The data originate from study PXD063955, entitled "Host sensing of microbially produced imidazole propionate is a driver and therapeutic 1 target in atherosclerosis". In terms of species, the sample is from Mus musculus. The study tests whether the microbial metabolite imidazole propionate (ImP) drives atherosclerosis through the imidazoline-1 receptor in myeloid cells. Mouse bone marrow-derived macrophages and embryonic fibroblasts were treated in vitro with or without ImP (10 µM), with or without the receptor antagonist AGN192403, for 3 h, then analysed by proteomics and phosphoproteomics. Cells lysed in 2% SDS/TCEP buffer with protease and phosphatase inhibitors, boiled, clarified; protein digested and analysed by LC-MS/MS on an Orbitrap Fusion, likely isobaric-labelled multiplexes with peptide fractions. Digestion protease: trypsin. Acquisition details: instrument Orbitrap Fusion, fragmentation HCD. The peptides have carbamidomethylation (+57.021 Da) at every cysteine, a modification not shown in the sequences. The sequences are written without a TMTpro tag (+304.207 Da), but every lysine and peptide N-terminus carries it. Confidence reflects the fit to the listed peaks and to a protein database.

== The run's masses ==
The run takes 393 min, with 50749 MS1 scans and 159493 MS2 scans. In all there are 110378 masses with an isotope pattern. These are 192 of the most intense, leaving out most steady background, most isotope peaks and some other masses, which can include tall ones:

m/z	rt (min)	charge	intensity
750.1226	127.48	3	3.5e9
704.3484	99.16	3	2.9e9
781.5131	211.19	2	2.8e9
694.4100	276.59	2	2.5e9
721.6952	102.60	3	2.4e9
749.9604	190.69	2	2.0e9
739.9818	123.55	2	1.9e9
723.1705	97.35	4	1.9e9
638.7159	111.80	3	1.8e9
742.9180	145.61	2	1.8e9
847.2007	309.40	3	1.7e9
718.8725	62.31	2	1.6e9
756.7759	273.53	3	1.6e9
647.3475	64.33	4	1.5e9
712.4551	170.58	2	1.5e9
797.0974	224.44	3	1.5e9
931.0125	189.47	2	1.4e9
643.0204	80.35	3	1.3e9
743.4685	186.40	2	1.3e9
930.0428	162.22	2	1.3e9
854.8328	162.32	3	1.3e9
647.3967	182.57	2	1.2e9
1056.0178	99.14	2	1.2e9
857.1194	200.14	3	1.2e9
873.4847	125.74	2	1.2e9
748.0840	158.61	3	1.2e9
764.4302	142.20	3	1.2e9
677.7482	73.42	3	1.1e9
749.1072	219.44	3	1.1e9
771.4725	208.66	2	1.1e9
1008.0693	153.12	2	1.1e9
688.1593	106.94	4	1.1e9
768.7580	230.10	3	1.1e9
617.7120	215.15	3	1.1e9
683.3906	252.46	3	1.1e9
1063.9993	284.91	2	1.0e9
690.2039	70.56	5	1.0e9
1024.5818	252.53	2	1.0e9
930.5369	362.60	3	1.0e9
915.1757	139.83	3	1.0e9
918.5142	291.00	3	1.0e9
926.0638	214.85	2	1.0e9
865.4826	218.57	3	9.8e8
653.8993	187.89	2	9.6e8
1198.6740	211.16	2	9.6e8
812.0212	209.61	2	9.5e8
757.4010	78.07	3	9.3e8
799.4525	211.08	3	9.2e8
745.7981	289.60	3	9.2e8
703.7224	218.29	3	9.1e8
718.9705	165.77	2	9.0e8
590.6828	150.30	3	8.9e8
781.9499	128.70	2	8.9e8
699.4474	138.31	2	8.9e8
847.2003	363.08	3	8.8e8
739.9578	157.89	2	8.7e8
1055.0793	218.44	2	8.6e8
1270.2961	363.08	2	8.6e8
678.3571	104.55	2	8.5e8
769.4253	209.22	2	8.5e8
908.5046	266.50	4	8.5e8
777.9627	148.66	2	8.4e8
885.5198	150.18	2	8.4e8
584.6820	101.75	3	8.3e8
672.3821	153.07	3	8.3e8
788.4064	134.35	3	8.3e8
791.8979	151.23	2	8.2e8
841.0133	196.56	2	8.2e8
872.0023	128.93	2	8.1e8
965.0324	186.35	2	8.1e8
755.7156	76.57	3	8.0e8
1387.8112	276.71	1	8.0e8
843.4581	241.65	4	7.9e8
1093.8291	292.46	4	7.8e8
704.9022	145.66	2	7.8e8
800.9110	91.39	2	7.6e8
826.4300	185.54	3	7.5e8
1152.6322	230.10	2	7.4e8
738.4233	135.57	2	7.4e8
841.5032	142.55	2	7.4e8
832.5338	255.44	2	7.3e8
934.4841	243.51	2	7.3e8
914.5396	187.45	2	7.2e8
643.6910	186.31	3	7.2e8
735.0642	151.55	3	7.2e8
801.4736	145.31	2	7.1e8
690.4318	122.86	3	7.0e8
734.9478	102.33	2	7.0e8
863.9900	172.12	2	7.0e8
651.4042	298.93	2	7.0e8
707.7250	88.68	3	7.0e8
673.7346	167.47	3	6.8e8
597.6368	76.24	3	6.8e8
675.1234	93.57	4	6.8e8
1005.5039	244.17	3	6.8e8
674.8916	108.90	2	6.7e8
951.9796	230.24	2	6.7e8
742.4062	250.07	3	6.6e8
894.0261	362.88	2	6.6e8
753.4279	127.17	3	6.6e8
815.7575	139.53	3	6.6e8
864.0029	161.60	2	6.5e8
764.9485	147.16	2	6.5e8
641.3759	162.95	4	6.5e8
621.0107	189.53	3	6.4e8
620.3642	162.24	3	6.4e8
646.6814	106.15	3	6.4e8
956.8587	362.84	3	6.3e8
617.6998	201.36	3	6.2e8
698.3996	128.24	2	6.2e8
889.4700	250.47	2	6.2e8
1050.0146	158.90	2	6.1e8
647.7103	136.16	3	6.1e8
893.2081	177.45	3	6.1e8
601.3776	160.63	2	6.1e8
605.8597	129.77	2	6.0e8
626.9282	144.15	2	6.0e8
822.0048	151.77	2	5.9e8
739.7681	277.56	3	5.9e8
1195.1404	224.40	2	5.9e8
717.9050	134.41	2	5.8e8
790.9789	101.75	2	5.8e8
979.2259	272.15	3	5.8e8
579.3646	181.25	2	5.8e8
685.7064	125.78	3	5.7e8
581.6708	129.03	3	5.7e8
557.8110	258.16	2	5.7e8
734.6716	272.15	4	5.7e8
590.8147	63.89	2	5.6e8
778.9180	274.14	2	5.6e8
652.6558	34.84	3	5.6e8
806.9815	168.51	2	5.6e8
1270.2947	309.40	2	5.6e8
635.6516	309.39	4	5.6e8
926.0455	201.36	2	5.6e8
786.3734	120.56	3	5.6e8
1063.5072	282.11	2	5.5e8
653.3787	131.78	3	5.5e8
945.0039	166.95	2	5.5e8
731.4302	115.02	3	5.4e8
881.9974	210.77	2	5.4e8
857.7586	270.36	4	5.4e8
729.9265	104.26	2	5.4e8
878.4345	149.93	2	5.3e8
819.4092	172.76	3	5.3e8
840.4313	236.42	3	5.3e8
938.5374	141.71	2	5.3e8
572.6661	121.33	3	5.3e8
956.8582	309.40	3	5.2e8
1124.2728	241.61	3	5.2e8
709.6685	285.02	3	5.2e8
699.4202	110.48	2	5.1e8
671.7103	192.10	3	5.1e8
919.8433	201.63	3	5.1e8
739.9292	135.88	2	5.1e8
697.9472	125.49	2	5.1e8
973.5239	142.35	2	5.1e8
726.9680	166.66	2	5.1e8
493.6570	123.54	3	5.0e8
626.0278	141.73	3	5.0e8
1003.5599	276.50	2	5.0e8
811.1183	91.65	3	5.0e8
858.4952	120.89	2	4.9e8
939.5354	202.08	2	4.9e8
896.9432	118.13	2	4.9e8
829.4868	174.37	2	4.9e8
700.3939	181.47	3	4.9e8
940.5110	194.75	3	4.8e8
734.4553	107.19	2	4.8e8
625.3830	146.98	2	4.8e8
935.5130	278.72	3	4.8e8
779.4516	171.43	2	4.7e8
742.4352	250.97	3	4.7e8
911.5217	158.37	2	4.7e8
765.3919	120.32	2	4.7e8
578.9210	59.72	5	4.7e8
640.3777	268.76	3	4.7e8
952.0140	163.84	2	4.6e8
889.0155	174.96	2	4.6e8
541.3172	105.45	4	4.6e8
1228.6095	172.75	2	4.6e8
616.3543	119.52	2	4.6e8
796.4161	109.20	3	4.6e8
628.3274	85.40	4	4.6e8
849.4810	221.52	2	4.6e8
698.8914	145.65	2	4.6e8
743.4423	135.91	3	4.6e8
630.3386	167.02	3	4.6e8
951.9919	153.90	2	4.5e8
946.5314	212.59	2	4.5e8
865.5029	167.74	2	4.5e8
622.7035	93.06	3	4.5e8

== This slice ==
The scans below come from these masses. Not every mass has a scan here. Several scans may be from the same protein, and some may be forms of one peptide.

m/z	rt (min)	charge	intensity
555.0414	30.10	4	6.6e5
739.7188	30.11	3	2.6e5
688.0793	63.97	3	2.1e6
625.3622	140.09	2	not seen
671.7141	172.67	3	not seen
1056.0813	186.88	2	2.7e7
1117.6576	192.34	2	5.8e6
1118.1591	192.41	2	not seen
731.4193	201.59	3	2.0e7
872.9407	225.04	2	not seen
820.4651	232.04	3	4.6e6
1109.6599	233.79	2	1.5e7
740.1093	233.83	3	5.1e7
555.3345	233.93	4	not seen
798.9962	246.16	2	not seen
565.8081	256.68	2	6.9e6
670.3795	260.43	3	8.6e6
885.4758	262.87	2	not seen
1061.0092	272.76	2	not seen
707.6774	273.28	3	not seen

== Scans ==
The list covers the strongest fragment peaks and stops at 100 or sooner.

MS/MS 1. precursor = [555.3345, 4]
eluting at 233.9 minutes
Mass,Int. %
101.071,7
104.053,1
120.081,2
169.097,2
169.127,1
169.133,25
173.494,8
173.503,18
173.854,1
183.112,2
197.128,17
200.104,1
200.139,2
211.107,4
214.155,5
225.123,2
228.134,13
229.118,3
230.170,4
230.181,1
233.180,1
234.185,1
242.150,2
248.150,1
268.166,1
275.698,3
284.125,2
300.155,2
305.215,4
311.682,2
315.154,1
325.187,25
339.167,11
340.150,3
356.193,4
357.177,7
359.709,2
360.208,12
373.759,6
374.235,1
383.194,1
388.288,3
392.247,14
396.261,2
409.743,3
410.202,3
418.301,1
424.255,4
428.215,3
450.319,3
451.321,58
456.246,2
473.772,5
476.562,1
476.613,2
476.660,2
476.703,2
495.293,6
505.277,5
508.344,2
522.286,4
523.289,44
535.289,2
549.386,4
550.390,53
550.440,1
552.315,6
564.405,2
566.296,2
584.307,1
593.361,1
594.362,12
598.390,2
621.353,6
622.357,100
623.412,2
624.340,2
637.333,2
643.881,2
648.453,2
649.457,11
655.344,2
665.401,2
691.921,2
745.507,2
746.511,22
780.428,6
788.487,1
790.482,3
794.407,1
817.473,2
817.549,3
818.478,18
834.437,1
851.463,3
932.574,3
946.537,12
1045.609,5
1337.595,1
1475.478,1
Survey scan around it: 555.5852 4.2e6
Assignments: [(451.321, "y(1)"), (550.390, "y(2)"), (275.698, "y(2)^2+"), (649.457, "y(3)"), (746.511, "y(4)"), (373.759, "y(4)^2+"), (817.549, "y(5)"), (932.574, "y(6)"), (392.247, "b(1)"), (523.289, "b(2)"), (622.357, "b(3)"), (818.478, "b(5)"), (946.537, "b(6)"), (1045.609, "b(7)"), (691.921, "y(10)-H2O^2+"), (505.277, "b(2)-H2O"), (495.293, "a(2)"), (594.362, "a(3)"), (790.482, "a(5)"), (169.097, "int. AP"), (169.133, "int. VP-CO"), (197.128, "int. VP"), (200.139, "int. VQ-CO"), (214.155, "int. QL-CO"), (228.134, "int. VQ"), (229.118, "int. LD"), (242.150, "int. QL"), (268.166, "int. APV"), (284.125, "int. DAP"), (300.155, "int. LDA"), (325.187, "int. PVQ"), (356.193, "int. QVQ"), (357.177, "int. QLD"), (383.194, "int. DAPV"), (424.255, "int. VPVQ"), (428.215, "int. QLDA"), (456.246, "int. VQLD"), (552.315, "int. PVQVQ"), (665.401, "int. PVQVQL"), (101.071, "imm Q"), (104.053, "imm M"), (305.215, "intact tag")]
Best hit: SMVPVQVQLDAPVVK
Reliability: almost certain, 99%
Protein: Regulator of chromosome condensation (Rcc1, Q8VE37)

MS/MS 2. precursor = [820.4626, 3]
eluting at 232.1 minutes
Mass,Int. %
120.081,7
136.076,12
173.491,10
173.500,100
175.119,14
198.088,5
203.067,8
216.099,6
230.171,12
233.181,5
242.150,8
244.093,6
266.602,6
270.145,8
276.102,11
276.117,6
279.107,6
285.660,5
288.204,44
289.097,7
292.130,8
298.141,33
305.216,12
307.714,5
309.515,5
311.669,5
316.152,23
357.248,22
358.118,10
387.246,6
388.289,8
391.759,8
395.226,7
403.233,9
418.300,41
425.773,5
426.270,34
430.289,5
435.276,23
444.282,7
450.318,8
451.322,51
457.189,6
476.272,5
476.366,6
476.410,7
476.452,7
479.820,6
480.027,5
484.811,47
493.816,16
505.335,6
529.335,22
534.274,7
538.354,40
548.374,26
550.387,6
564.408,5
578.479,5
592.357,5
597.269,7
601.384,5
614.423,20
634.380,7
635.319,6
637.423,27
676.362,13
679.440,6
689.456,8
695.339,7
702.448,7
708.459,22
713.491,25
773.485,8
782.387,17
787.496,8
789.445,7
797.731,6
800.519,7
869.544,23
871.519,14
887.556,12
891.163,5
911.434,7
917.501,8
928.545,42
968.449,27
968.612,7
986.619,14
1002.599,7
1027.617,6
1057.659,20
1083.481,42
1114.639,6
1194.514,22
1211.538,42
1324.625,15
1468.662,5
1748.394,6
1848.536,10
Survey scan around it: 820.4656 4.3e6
Assignments: [(451.322, "y(1)"), (538.354, "y(2)"), (637.423, "y(3)"), (708.459, "y(4)"), (871.519, "y(5)"), (928.545, "y(6)"), (1027.617, "y(7)"), (1114.639, "y(8)"), (418.300, "b(1)"), (614.423, "b(3)"), (713.491, "b(4)"), (800.519, "b(5)"), (887.556, "b(6)"), (986.619, "b(7)"), (1057.659, "b(8)"), (869.544, "b(6)-H2O"), (968.612, "b(7)-H2O"), (198.088, "int. GAS-H2O"), (216.099, "int. GAS"), (289.097, "int. ACG"), (292.130, "int. GYA"), (136.076, "imm Y"), (305.216, "intact tag")]
Best hit: LPVVSSVACGASVGYAVSK
Reliability: almost certain, 99%
Protein: Regulator of chromosome condensation (Rcc1, Q8VE37)

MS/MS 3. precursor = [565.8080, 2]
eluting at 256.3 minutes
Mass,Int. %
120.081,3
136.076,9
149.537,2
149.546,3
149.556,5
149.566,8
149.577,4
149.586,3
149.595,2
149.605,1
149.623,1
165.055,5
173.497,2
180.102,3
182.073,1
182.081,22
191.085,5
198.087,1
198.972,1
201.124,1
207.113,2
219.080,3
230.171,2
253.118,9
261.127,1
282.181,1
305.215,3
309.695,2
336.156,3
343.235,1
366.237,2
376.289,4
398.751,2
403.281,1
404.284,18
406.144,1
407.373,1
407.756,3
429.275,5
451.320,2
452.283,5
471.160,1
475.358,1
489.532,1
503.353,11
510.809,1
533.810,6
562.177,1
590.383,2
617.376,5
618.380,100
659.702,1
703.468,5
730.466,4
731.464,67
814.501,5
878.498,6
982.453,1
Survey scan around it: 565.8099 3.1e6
Assignments: [(182.081, "y(1)"), (253.118, "y(2)"), (404.284, "b(1)"), (503.353, "b(2)"), (618.380, "b(3)"), (731.464, "b(4)"), (878.498, "b(5)"), (336.156, "y(3)-CH4SO"), (814.501, "b(5)-CH4SO"), (376.289, "a(1)"), (475.358, "a(2)"), (590.383, "a(3)"), (703.468, "a(4)"), (533.810, "prec-CH4SO^2+"), (191.085, "int. M[+15.9949]A-CO"), (219.080, "int. M[+15.9949]A"), (261.127, "int. LM[+15.9949]"), (136.076, "imm Y"), (305.215, "intact tag")]
Best hit: VVDLM[+15.9949]AY
Reliability: almost certain, 99%
Protein: Glyceraldehyde-3-phosphate dehydrogenase (Gapdh, P16858)

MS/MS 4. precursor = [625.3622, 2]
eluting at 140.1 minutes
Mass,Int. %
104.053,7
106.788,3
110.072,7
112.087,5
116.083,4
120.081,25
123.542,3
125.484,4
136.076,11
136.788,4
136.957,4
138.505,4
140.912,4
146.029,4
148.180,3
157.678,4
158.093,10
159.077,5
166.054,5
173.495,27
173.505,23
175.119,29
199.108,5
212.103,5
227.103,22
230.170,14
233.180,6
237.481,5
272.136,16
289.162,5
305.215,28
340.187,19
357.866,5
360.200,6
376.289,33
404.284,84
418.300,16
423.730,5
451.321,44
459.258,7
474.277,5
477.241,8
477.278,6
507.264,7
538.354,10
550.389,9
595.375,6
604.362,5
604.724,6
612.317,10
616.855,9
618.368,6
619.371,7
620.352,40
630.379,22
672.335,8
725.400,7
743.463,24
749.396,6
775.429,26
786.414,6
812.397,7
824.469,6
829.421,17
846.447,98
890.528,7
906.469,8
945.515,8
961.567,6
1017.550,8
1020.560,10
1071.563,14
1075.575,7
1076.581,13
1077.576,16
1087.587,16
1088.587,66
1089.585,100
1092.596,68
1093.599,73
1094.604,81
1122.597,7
Assignments: [(175.119, "y(1)"), (289.162, "y(2)"), (360.200, "y(3)"), (507.264, "y(4)"), (620.352, "y(5)"), (749.396, "y(6)"), (846.447, "y(7)"), (423.730, "y(7)^2+"), (404.284, "b(1)"), (630.379, "b(3)"), (743.463, "b(4)"), (890.528, "b(5)"), (961.567, "b(6)"), (158.093, "y(1)-NH3"), (272.136, "y(2)-NH3"), (829.421, "y(7)-NH3"), (376.289, "a(1)"), (616.855, "prec-NH3^2+"), (340.187, "int. PEL"), (672.335, "int. PELFAN"), (112.087, "imm R-NH3"), (120.081, "imm F"), (305.215, "intact tag")]
Best hit: VPELFANR
Reliability: almost certain, 99%
Protein: Regulator of chromosome condensation (Rcc1, Q8VE37)

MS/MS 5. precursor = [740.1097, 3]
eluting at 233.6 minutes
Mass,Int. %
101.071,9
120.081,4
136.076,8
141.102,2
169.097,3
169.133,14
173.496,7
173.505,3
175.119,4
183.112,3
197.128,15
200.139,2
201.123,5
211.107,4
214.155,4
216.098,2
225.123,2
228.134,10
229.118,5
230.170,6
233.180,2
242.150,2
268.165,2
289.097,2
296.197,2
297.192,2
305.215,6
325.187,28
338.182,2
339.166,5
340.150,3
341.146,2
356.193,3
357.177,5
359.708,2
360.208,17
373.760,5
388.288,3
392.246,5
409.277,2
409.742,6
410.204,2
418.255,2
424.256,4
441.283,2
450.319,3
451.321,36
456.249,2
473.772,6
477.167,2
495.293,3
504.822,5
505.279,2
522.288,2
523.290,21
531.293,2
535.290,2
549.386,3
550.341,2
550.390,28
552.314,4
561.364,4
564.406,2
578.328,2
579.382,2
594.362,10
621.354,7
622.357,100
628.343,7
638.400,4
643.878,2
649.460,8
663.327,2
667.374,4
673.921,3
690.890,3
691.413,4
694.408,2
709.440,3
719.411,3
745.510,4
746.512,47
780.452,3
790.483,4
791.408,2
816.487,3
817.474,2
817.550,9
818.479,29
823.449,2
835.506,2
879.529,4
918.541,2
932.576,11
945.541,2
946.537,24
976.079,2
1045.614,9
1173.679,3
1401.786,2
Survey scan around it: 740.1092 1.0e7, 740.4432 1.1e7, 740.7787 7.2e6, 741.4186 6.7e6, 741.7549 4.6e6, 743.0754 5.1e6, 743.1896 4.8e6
Same neutral mass as scan 1, in a different charge state and at about the same time. The peaks in common include that scan's b(7), y(1), y(2), y(3), y(4), y(4)^2+, y(5) and y(6).
Assignments: [(451.321, "y(1)"), (550.390, "y(2)"), (649.460, "y(3)"), (746.512, "y(4)"), (373.760, "y(4)^2+"), (817.550, "y(5)"), (409.277, "y(5)^2+"), (932.576, "y(6)"), (392.246, "b(1)"), (523.290, "b(2)"), (622.357, "b(3)"), (719.411, "b(4)"), (818.479, "b(5)"), (946.537, "b(6)"), (1045.614, "b(7)"), (1401.786, "b(10)"), (505.279, "b(2)-H2O"), (495.293, "a(2)"), (594.362, "a(3)"), (691.413, "a(4)"), (790.483, "a(5)"), (918.541, "a(6)"), (141.102, "int. AP-CO"), (169.097, "int. AP"), (169.133, "int. VP-CO"), (197.128, "int. VP"), (200.139, "int. VQ-CO"), (201.123, "int. LD-CO"), (214.155, "int. QL-CO"), (228.134, "int. VQ"), (229.118, "int. LD"), (242.150, "int. QL"), (268.165, "int. APV"), (296.197, "int. VPV"), (325.187, "int. PVQ"), (356.193, "int. QVQ"), (357.177, "int. QLD"), (424.256, "int. VPVQ"), (456.249, "int. VQLD"), (552.314, "int. PVQVQ"), (101.071, "imm Q"), (305.215, "intact tag")]
Best hit: SMVPVQVQLDAPVVK
Reliability: almost certain, 99%
Protein: Regulator of chromosome condensation (Rcc1, Q8VE37)

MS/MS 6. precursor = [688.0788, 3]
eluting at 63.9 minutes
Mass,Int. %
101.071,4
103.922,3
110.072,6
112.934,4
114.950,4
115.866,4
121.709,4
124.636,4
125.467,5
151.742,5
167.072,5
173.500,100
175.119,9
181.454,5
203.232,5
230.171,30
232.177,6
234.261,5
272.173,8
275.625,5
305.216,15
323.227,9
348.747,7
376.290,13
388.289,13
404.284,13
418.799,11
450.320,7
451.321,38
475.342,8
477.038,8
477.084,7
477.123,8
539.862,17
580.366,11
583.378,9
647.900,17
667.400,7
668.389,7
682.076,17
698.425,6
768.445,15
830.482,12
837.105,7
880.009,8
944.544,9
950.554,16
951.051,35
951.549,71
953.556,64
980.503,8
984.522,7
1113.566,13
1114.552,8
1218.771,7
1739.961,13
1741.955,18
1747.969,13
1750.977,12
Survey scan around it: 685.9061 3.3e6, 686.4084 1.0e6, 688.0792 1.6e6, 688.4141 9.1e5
Assignments: [(451.321, "y(1)"), (580.366, "y(2)"), (667.400, "y(3)"), (768.445, "y(4)"), (984.522, "y(6)"), (1113.566, "y(7)"), (404.284, "b(1)"), (418.799, "b(2)^2+"), (475.342, "b(3)^2+"), (539.862, "b(4)^2+"), (583.378, "b(5)^2+"), (647.900, "b(6)^2+"), (698.425, "b(7)^2+"), (376.290, "a(1)"), (682.076, "prec-H2O^3+"), (305.216, "intact tag")]
Best hit: VKIESETSEK
Reliability: almost certain, 99%
Protein: Protein AF-9 (Mllt3, A2AM29)

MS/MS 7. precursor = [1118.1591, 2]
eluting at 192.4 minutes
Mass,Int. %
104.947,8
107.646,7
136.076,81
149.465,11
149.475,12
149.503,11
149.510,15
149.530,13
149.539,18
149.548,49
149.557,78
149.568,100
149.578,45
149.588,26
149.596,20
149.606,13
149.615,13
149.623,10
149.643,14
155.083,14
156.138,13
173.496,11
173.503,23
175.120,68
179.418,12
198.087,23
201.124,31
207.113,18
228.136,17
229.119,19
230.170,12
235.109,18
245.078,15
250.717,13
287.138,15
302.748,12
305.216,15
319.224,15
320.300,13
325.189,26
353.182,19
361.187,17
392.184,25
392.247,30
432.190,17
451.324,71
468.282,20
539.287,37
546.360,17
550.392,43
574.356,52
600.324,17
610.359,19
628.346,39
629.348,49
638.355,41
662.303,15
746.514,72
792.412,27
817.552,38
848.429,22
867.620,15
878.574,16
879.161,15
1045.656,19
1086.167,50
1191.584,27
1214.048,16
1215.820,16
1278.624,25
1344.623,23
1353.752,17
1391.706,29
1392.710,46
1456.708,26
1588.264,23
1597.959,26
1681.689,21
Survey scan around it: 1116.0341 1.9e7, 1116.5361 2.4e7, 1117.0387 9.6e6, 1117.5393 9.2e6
Assignments: [(451.324, "y(1)"), (550.392, "y(2)"), (746.514, "y(4)"), (817.552, "y(5)"), (1045.656, "y(7)"), (392.247, "b(1)"), (539.287, "b(2)"), (638.355, "b(3)"), (574.356, "b(3)-CH4SO"), (610.359, "a(3)"), (305.216, "intact tag")]
Best hit: SM[+15.9949]VPVQVQLDAPVVK selected as M+1
Reliability: highly likely, 95%
Protein: Regulator of chromosome condensation (Rcc1, Q8VE37)

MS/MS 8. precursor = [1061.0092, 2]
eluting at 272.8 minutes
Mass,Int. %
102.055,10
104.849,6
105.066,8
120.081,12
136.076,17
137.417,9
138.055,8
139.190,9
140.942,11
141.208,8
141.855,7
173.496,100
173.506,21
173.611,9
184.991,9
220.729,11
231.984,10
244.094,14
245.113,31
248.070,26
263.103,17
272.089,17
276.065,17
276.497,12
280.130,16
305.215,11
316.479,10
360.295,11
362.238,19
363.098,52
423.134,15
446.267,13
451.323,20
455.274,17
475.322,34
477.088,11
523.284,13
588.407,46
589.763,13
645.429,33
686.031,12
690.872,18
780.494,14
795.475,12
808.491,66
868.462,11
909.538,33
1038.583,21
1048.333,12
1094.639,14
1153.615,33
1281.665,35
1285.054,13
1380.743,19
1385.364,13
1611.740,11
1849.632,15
Assignments: [(280.130, "y(2)"), (362.238, "b(1)"), (475.322, "b(2)"), (588.407, "b(3)"), (645.429, "b(4)"), (808.491, "b(5)"), (909.538, "b(6)"), (1038.583, "b(7)"), (1153.615, "b(8)"), (1281.665, "b(9)"), (1380.743, "b(10)"), (263.103, "y(2)-NH3"), (780.494, "a(5)"), (363.098, "int. SCD"), (423.134, "int. CDF"), (102.055, "imm E"), (120.081, "imm F"), (136.076, "imm Y"), (305.215, "intact tag")]
Best hit: GILGYTEDQVVSCDFN
Reliability: almost certain, 99%
Protein: Glyceraldehyde-3-phosphate dehydrogenase (Gapdh, P16858)

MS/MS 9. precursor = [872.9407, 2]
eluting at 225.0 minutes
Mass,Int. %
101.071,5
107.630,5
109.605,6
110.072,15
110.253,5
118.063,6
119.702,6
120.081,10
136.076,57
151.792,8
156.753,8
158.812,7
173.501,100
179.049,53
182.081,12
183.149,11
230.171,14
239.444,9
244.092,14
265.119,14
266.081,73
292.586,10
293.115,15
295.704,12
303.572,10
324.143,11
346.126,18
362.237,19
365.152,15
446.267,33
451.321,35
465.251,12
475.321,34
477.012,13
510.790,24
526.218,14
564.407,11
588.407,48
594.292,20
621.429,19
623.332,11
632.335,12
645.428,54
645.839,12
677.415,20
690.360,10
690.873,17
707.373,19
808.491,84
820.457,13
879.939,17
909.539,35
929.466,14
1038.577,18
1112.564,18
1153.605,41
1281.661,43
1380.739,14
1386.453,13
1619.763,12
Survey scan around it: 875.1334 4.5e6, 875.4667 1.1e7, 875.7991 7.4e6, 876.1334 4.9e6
Relative to scan 8, this peptide measures about 376.14 Da lighter. The peaks in common include that scan's b(3), b(4), b(5), b(6), b(7), b(8), b(9) and b(10).
Assignments: [(179.049, "y(1)"), (266.081, "y(2)"), (365.152, "y(3)"), (362.237, "b(1)"), (475.321, "b(2)"), (588.407, "b(3)"), (645.428, "b(4)"), (808.491, "b(5)"), (909.539, "b(6)"), (1038.577, "b(7)"), (1153.605, "b(8)"), (1281.661, "b(9)"), (1380.739, "b(10)"), (244.092, "int. DQ"), (265.119, "int. YT"), (346.126, "int. TED"), (101.071, "imm Q"), (136.076, "imm Y")]
Best hit: GILGYTEDQVVSC
Reliability: almost certain, 99%
Protein: Glyceraldehyde-3-phosphate dehydrogenase (Gapdh, P16858)

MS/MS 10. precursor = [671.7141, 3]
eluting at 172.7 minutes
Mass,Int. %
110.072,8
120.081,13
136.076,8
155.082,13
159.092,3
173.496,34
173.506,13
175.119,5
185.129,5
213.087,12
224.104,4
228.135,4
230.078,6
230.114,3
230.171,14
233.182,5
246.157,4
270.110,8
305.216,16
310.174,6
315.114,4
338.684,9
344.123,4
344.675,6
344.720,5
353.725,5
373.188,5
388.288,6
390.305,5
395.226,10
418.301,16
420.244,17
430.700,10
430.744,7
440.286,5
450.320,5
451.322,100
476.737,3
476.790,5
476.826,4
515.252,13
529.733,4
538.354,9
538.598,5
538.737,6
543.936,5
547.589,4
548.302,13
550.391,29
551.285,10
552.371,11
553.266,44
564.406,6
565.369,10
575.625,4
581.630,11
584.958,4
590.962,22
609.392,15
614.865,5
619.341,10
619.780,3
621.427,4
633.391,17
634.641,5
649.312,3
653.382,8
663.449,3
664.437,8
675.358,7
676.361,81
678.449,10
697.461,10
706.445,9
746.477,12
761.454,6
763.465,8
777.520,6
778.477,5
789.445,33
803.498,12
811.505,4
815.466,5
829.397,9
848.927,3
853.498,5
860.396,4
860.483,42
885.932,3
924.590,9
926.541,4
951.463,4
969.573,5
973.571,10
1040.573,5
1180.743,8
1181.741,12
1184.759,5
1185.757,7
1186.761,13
Assignments: [(451.322, "y(1)"), (550.391, "y(2)"), (697.461, "y(3)"), (811.505, "y(4)"), (1040.573, "y(6)"), (420.244, "b(1)"), (548.302, "b(3)"), (619.341, "b(4)"), (676.361, "b(5)"), (789.445, "b(6)"), (860.483, "b(7)"), (973.571, "b(8)"), (761.454, "a(6)"), (344.123, "int. NDN"), (120.081, "imm F"), (305.216, "intact tag")]
Best hit: DAGAGIALNDNFVK
Reliability: almost certain, 99%
Protein: Glyceraldehyde-3-phosphate dehydrogenase (Gapdh, P16858)

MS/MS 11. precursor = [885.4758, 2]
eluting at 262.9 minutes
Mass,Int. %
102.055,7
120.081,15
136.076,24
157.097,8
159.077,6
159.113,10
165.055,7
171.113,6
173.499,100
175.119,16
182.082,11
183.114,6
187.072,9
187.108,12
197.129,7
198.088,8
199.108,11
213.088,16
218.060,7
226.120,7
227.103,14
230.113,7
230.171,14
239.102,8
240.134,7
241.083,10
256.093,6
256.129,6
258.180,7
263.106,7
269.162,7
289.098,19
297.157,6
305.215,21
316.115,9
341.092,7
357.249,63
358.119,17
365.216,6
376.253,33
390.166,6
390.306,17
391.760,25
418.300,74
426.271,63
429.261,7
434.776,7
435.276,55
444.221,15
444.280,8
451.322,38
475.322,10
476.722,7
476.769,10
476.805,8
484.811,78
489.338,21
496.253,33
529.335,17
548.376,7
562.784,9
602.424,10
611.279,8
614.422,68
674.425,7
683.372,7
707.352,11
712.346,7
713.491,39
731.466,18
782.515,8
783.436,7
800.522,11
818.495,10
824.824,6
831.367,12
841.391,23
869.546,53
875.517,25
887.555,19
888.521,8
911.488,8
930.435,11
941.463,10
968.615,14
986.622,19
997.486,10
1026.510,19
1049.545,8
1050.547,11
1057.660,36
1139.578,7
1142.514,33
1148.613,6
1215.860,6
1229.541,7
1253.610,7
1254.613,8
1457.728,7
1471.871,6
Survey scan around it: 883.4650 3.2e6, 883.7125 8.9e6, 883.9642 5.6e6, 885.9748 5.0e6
Against scan 2, the neutral mass is about 689.43 Da lighter. Shared peaks include scan 2's b(1), b(3), b(4), b(5), b(6), b(7) and b(8).
Assignments: [(182.082, "y(1)"), (239.102, "y(2)"), (418.300, "b(1)"), (614.422, "b(3)"), (713.491, "b(4)"), (800.522, "b(5)"), (887.555, "b(6)"), (986.622, "b(7)"), (1057.660, "b(8)"), (782.515, "b(5)-H2O"), (869.546, "b(6)-H2O"), (968.615, "b(7)-H2O"), (390.306, "a(1)"), (289.098, "int. ACG"), (136.076, "imm Y"), (305.215, "intact tag")]
Best hit: LPVVSSVACGASVGY
Reliability: almost certain, 99%
Protein: Regulator of chromosome condensation (Rcc1, Q8VE37)

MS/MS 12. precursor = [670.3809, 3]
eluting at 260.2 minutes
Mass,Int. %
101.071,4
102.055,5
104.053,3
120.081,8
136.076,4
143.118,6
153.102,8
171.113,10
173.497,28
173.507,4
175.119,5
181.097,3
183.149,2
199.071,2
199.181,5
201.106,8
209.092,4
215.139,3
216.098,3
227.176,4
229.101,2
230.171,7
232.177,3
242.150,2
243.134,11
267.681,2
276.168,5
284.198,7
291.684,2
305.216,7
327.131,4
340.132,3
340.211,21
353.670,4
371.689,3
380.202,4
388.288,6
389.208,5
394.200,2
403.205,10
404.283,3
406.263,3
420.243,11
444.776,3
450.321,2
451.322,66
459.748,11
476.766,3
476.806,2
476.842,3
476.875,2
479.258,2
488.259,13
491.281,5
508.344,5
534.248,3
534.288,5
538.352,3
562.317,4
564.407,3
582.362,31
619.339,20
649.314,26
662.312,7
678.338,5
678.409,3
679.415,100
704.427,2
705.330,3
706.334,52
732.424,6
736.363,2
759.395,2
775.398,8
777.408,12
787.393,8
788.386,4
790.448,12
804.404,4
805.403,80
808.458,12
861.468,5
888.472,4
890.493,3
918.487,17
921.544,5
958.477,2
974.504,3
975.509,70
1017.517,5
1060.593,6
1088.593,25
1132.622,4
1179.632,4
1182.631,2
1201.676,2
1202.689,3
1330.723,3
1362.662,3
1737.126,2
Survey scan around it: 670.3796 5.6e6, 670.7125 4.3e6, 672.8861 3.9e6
Assignments: [(451.322, "y(1)"), (582.362, "y(2)"), (291.684, "y(2)^2+"), (679.415, "y(3)"), (340.211, "y(3)^2+"), (808.458, "y(4)"), (921.544, "y(5)"), (420.243, "b(1)"), (534.288, "b(2)"), (649.314, "b(3)"), (706.334, "b(4)"), (805.403, "b(5)"), (918.487, "b(6)"), (975.509, "b(7)"), (1088.593, "b(8)"), (1201.676, "b(9)"), (1330.723, "b(10)"), (790.448, "y(4)-H2O"), (787.393, "b(5)-H2O"), (958.477, "b(7)-NH3"), (678.338, "a(4)"), (777.408, "a(5)"), (890.493, "a(6)"), (1060.593, "a(8)"), (143.118, "int. IG-CO"), (171.113, "int. IG"), (199.181, "int. LL-CO"), (201.106, "int. PM-CO"), (215.139, "int. LE-CO"), (227.176, "int. LL"), (229.101, "int. PM"), (243.134, "int. LE"), (284.198, "int. IGL"), (102.055, "imm E"), (104.053, "imm M"), (305.216, "intact tag"), (1202.689, "b(9) isotope")]
Best hit: DNN[+0.9840]GVIGLLEPMK
Reliability: almost certain, 98%
Protein: Regulator of chromosome condensation (Rcc1, Q8VE37)

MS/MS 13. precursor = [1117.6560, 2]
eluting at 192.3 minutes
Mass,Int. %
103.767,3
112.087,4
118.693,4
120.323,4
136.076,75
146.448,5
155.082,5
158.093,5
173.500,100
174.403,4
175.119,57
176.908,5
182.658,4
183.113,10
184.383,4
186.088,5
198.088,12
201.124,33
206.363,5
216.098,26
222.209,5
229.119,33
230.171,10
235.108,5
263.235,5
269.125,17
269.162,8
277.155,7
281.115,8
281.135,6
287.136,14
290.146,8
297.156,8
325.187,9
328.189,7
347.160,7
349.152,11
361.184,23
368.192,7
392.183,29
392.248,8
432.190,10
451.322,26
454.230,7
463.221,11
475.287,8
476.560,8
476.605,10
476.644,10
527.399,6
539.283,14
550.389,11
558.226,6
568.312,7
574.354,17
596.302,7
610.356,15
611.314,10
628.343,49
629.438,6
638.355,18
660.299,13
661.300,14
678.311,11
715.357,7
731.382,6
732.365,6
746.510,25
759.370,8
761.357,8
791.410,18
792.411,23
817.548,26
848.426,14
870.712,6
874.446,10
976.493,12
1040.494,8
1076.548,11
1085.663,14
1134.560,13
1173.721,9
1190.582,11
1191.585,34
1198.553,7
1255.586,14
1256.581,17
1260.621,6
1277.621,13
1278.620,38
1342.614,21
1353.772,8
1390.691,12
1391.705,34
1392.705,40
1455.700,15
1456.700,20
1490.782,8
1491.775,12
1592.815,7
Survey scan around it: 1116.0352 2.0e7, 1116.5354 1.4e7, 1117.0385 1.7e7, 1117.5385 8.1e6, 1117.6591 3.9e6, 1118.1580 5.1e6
Against scan 1, this peptide measures about 15.99 Da heavier. The peaks in common include scan 1's b(1), y(1), y(2), y(4) and y(5). Moved by the same mass: that scan's b(2) to 539.283, b(3) to 638.355.
Assignments: [(451.322, "y(1)"), (550.389, "y(2)"), (746.510, "y(4)"), (817.548, "y(5)"), (1173.721, "y(8)"), (392.248, "b(1)"), (539.283, "b(2)"), (638.355, "b(3)"), (475.287, "b(2)-CH4SO"), (574.354, "b(3)-CH4SO"), (1353.772, "b(10)-CH4SO"), (610.356, "a(3)"), (1085.663, "prec-CH4SO^2+")]
Best hit: SM[+15.9949]VPVQVQLDAPVVK
Reliability: highly likely, 90%
Protein: Regulator of chromosome condensation (Rcc1, Q8VE37)

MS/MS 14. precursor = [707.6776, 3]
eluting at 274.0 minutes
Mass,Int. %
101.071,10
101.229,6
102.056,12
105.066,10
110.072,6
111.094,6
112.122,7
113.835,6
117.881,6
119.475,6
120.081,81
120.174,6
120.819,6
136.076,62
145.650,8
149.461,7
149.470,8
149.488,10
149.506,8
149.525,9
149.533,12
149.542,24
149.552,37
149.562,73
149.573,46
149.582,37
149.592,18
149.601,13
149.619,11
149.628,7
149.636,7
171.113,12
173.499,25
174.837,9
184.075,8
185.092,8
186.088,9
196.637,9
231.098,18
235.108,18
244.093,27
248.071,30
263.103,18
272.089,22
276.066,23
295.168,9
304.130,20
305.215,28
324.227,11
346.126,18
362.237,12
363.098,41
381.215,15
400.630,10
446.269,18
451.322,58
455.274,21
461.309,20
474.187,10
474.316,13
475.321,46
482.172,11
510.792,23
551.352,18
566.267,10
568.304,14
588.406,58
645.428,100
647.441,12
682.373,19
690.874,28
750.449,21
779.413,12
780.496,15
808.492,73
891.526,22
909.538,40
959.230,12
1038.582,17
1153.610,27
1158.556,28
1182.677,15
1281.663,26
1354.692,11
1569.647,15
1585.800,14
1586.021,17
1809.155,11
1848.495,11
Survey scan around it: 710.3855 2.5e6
Same neutral mass as scan 8, at another charge. The peaks in common include that scan's b(2), b(3), b(4), b(5), b(6), b(7), b(8) and b(9).
Assignments: [(362.237, "b(1)"), (475.321, "b(2)"), (588.406, "b(3)"), (645.428, "b(4)"), (808.492, "b(5)"), (909.538, "b(6)"), (1038.582, "b(7)"), (1153.610, "b(8)"), (1281.663, "b(9)"), (263.103, "y(2)-NH3"), (891.526, "b(6)-H2O"), (780.496, "a(5)"), (346.126, "int. TED"), (363.098, "int. SCD"), (474.187, "int. TEDQ"), (101.071, "imm Q"), (102.056, "imm E"), (120.081, "imm F"), (136.076, "imm Y"), (305.215, "intact tag")]
Best hit: GILGYTEDQVVSCDFN
Reliability: almost certain, 99%
Protein: Glyceraldehyde-3-phosphate dehydrogenase (Gapdh, P16858)

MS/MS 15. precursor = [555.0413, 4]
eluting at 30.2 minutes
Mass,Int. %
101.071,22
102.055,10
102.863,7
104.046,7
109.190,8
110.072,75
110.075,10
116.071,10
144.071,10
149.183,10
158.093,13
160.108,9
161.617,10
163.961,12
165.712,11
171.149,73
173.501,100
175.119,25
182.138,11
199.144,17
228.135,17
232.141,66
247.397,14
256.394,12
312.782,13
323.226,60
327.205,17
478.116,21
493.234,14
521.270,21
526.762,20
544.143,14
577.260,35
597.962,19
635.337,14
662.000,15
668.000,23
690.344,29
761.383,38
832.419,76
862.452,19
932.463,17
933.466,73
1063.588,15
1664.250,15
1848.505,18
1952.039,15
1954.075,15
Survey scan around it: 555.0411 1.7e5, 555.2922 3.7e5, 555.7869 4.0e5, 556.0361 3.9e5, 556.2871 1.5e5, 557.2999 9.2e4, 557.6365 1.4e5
Assignments: [(175.119, "y(1)"), (232.141, "y(2)"), (577.260, "y(5)"), (690.344, "y(6)"), (761.383, "y(7)"), (832.419, "y(8)"), (933.466, "y(9)"), (158.093, "y(1)-NH3"), (526.762, "y(10)-H2O^2+"), (327.205, "int. VQV"), (101.071, "imm Q"), (102.055, "imm E"), (110.072, "imm H")]
Best hit: VVQVSAGDSHTAALTEDGR
Reliability: highly likely, 90%
Protein: Regulator of chromosome condensation (Rcc1, Q8VE37)

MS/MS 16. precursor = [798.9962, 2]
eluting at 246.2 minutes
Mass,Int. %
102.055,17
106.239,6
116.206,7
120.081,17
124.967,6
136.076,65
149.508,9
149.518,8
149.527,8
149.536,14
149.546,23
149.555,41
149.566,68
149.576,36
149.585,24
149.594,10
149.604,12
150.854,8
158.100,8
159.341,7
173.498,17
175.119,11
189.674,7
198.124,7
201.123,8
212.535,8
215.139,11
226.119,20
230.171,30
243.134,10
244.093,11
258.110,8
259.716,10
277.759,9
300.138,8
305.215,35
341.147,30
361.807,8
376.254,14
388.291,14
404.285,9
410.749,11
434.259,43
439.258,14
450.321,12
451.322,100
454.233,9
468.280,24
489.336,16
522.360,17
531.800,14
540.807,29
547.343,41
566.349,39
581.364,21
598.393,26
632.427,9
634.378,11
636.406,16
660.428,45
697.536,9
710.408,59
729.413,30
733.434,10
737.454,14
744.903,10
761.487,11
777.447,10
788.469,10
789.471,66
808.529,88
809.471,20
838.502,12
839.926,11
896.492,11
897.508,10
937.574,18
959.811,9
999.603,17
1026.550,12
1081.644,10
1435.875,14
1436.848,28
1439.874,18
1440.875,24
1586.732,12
Assignments: [(451.322, "y(1)"), (598.393, "y(2)"), (808.529, "y(4)"), (937.574, "y(5)"), (434.259, "b(1)"), (547.343, "b(2)"), (660.428, "b(3)"), (789.471, "b(4)"), (999.603, "b(6)"), (581.364, "y(2)-NH3"), (632.427, "a(3)"), (102.055, "imm E"), (120.081, "imm F"), (305.215, "intact tag")]
Best hit: ELLEPLFK
Reliability: almost certain, 99%
Protein: Endoplasmic reticulum lectin 1 (Erlec1, Q8VEH8)

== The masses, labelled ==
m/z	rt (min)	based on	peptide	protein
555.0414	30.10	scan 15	VVQVSAGDSHTAALTEDGR	Rcc1
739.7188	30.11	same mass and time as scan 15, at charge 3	VVQVSAGDSHTAALTEDGR	Rcc1
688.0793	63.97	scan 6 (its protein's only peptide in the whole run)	VKIESETSEK	Mllt3 (rests on one peptide)
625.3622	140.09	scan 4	VPELFANR	Rcc1
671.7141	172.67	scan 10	DAGAGIALNDNFVK	Gapdh
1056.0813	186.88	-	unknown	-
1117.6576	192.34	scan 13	SM[+15.9949]VPVQVQLDAPVVK	Rcc1
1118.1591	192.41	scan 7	SM[+15.9949]VPVQVQLDAPVVK selected as M+1	Rcc1
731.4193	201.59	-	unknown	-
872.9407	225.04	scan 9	GILGYTEDQVVSC	Gapdh
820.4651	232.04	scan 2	LPVVSSVACGASVGYAVSK	Rcc1
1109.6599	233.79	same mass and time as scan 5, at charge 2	SMVPVQVQLDAPVVK	Rcc1
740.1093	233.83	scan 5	SMVPVQVQLDAPVVK	Rcc1
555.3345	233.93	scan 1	SMVPVQVQLDAPVVK	Rcc1
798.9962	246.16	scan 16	ELLEPLFK	Erlec1
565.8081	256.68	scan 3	VVDLM[+15.9949]AY	Gapdh
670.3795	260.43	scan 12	DNN[+0.9840]GVIGLLEPMK	Rcc1
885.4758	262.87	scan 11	LPVVSSVACGASVGY	Rcc1
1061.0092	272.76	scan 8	GILGYTEDQVVSCDFN	Gapdh
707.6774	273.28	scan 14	GILGYTEDQVVSCDFN	Gapdh

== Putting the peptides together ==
- Scans 1, 2, 4, 5, 7, 11, 12, 13 and 15: 6 peptides of Regulator of chromosome condensation (Rcc1, Q8VE37). These scans cover residues 121-139, 148-160, 162-176, 207-214 and 344-362 of its 421 residues.
- Scans 3, 8, 9, 10 and 14: 4 peptides of Glyceraldehyde-3-phosphate dehydrogenase (Gapdh, P16858). These scans cover residues 270-285, 294-307 and 322-328 of its 333 residues.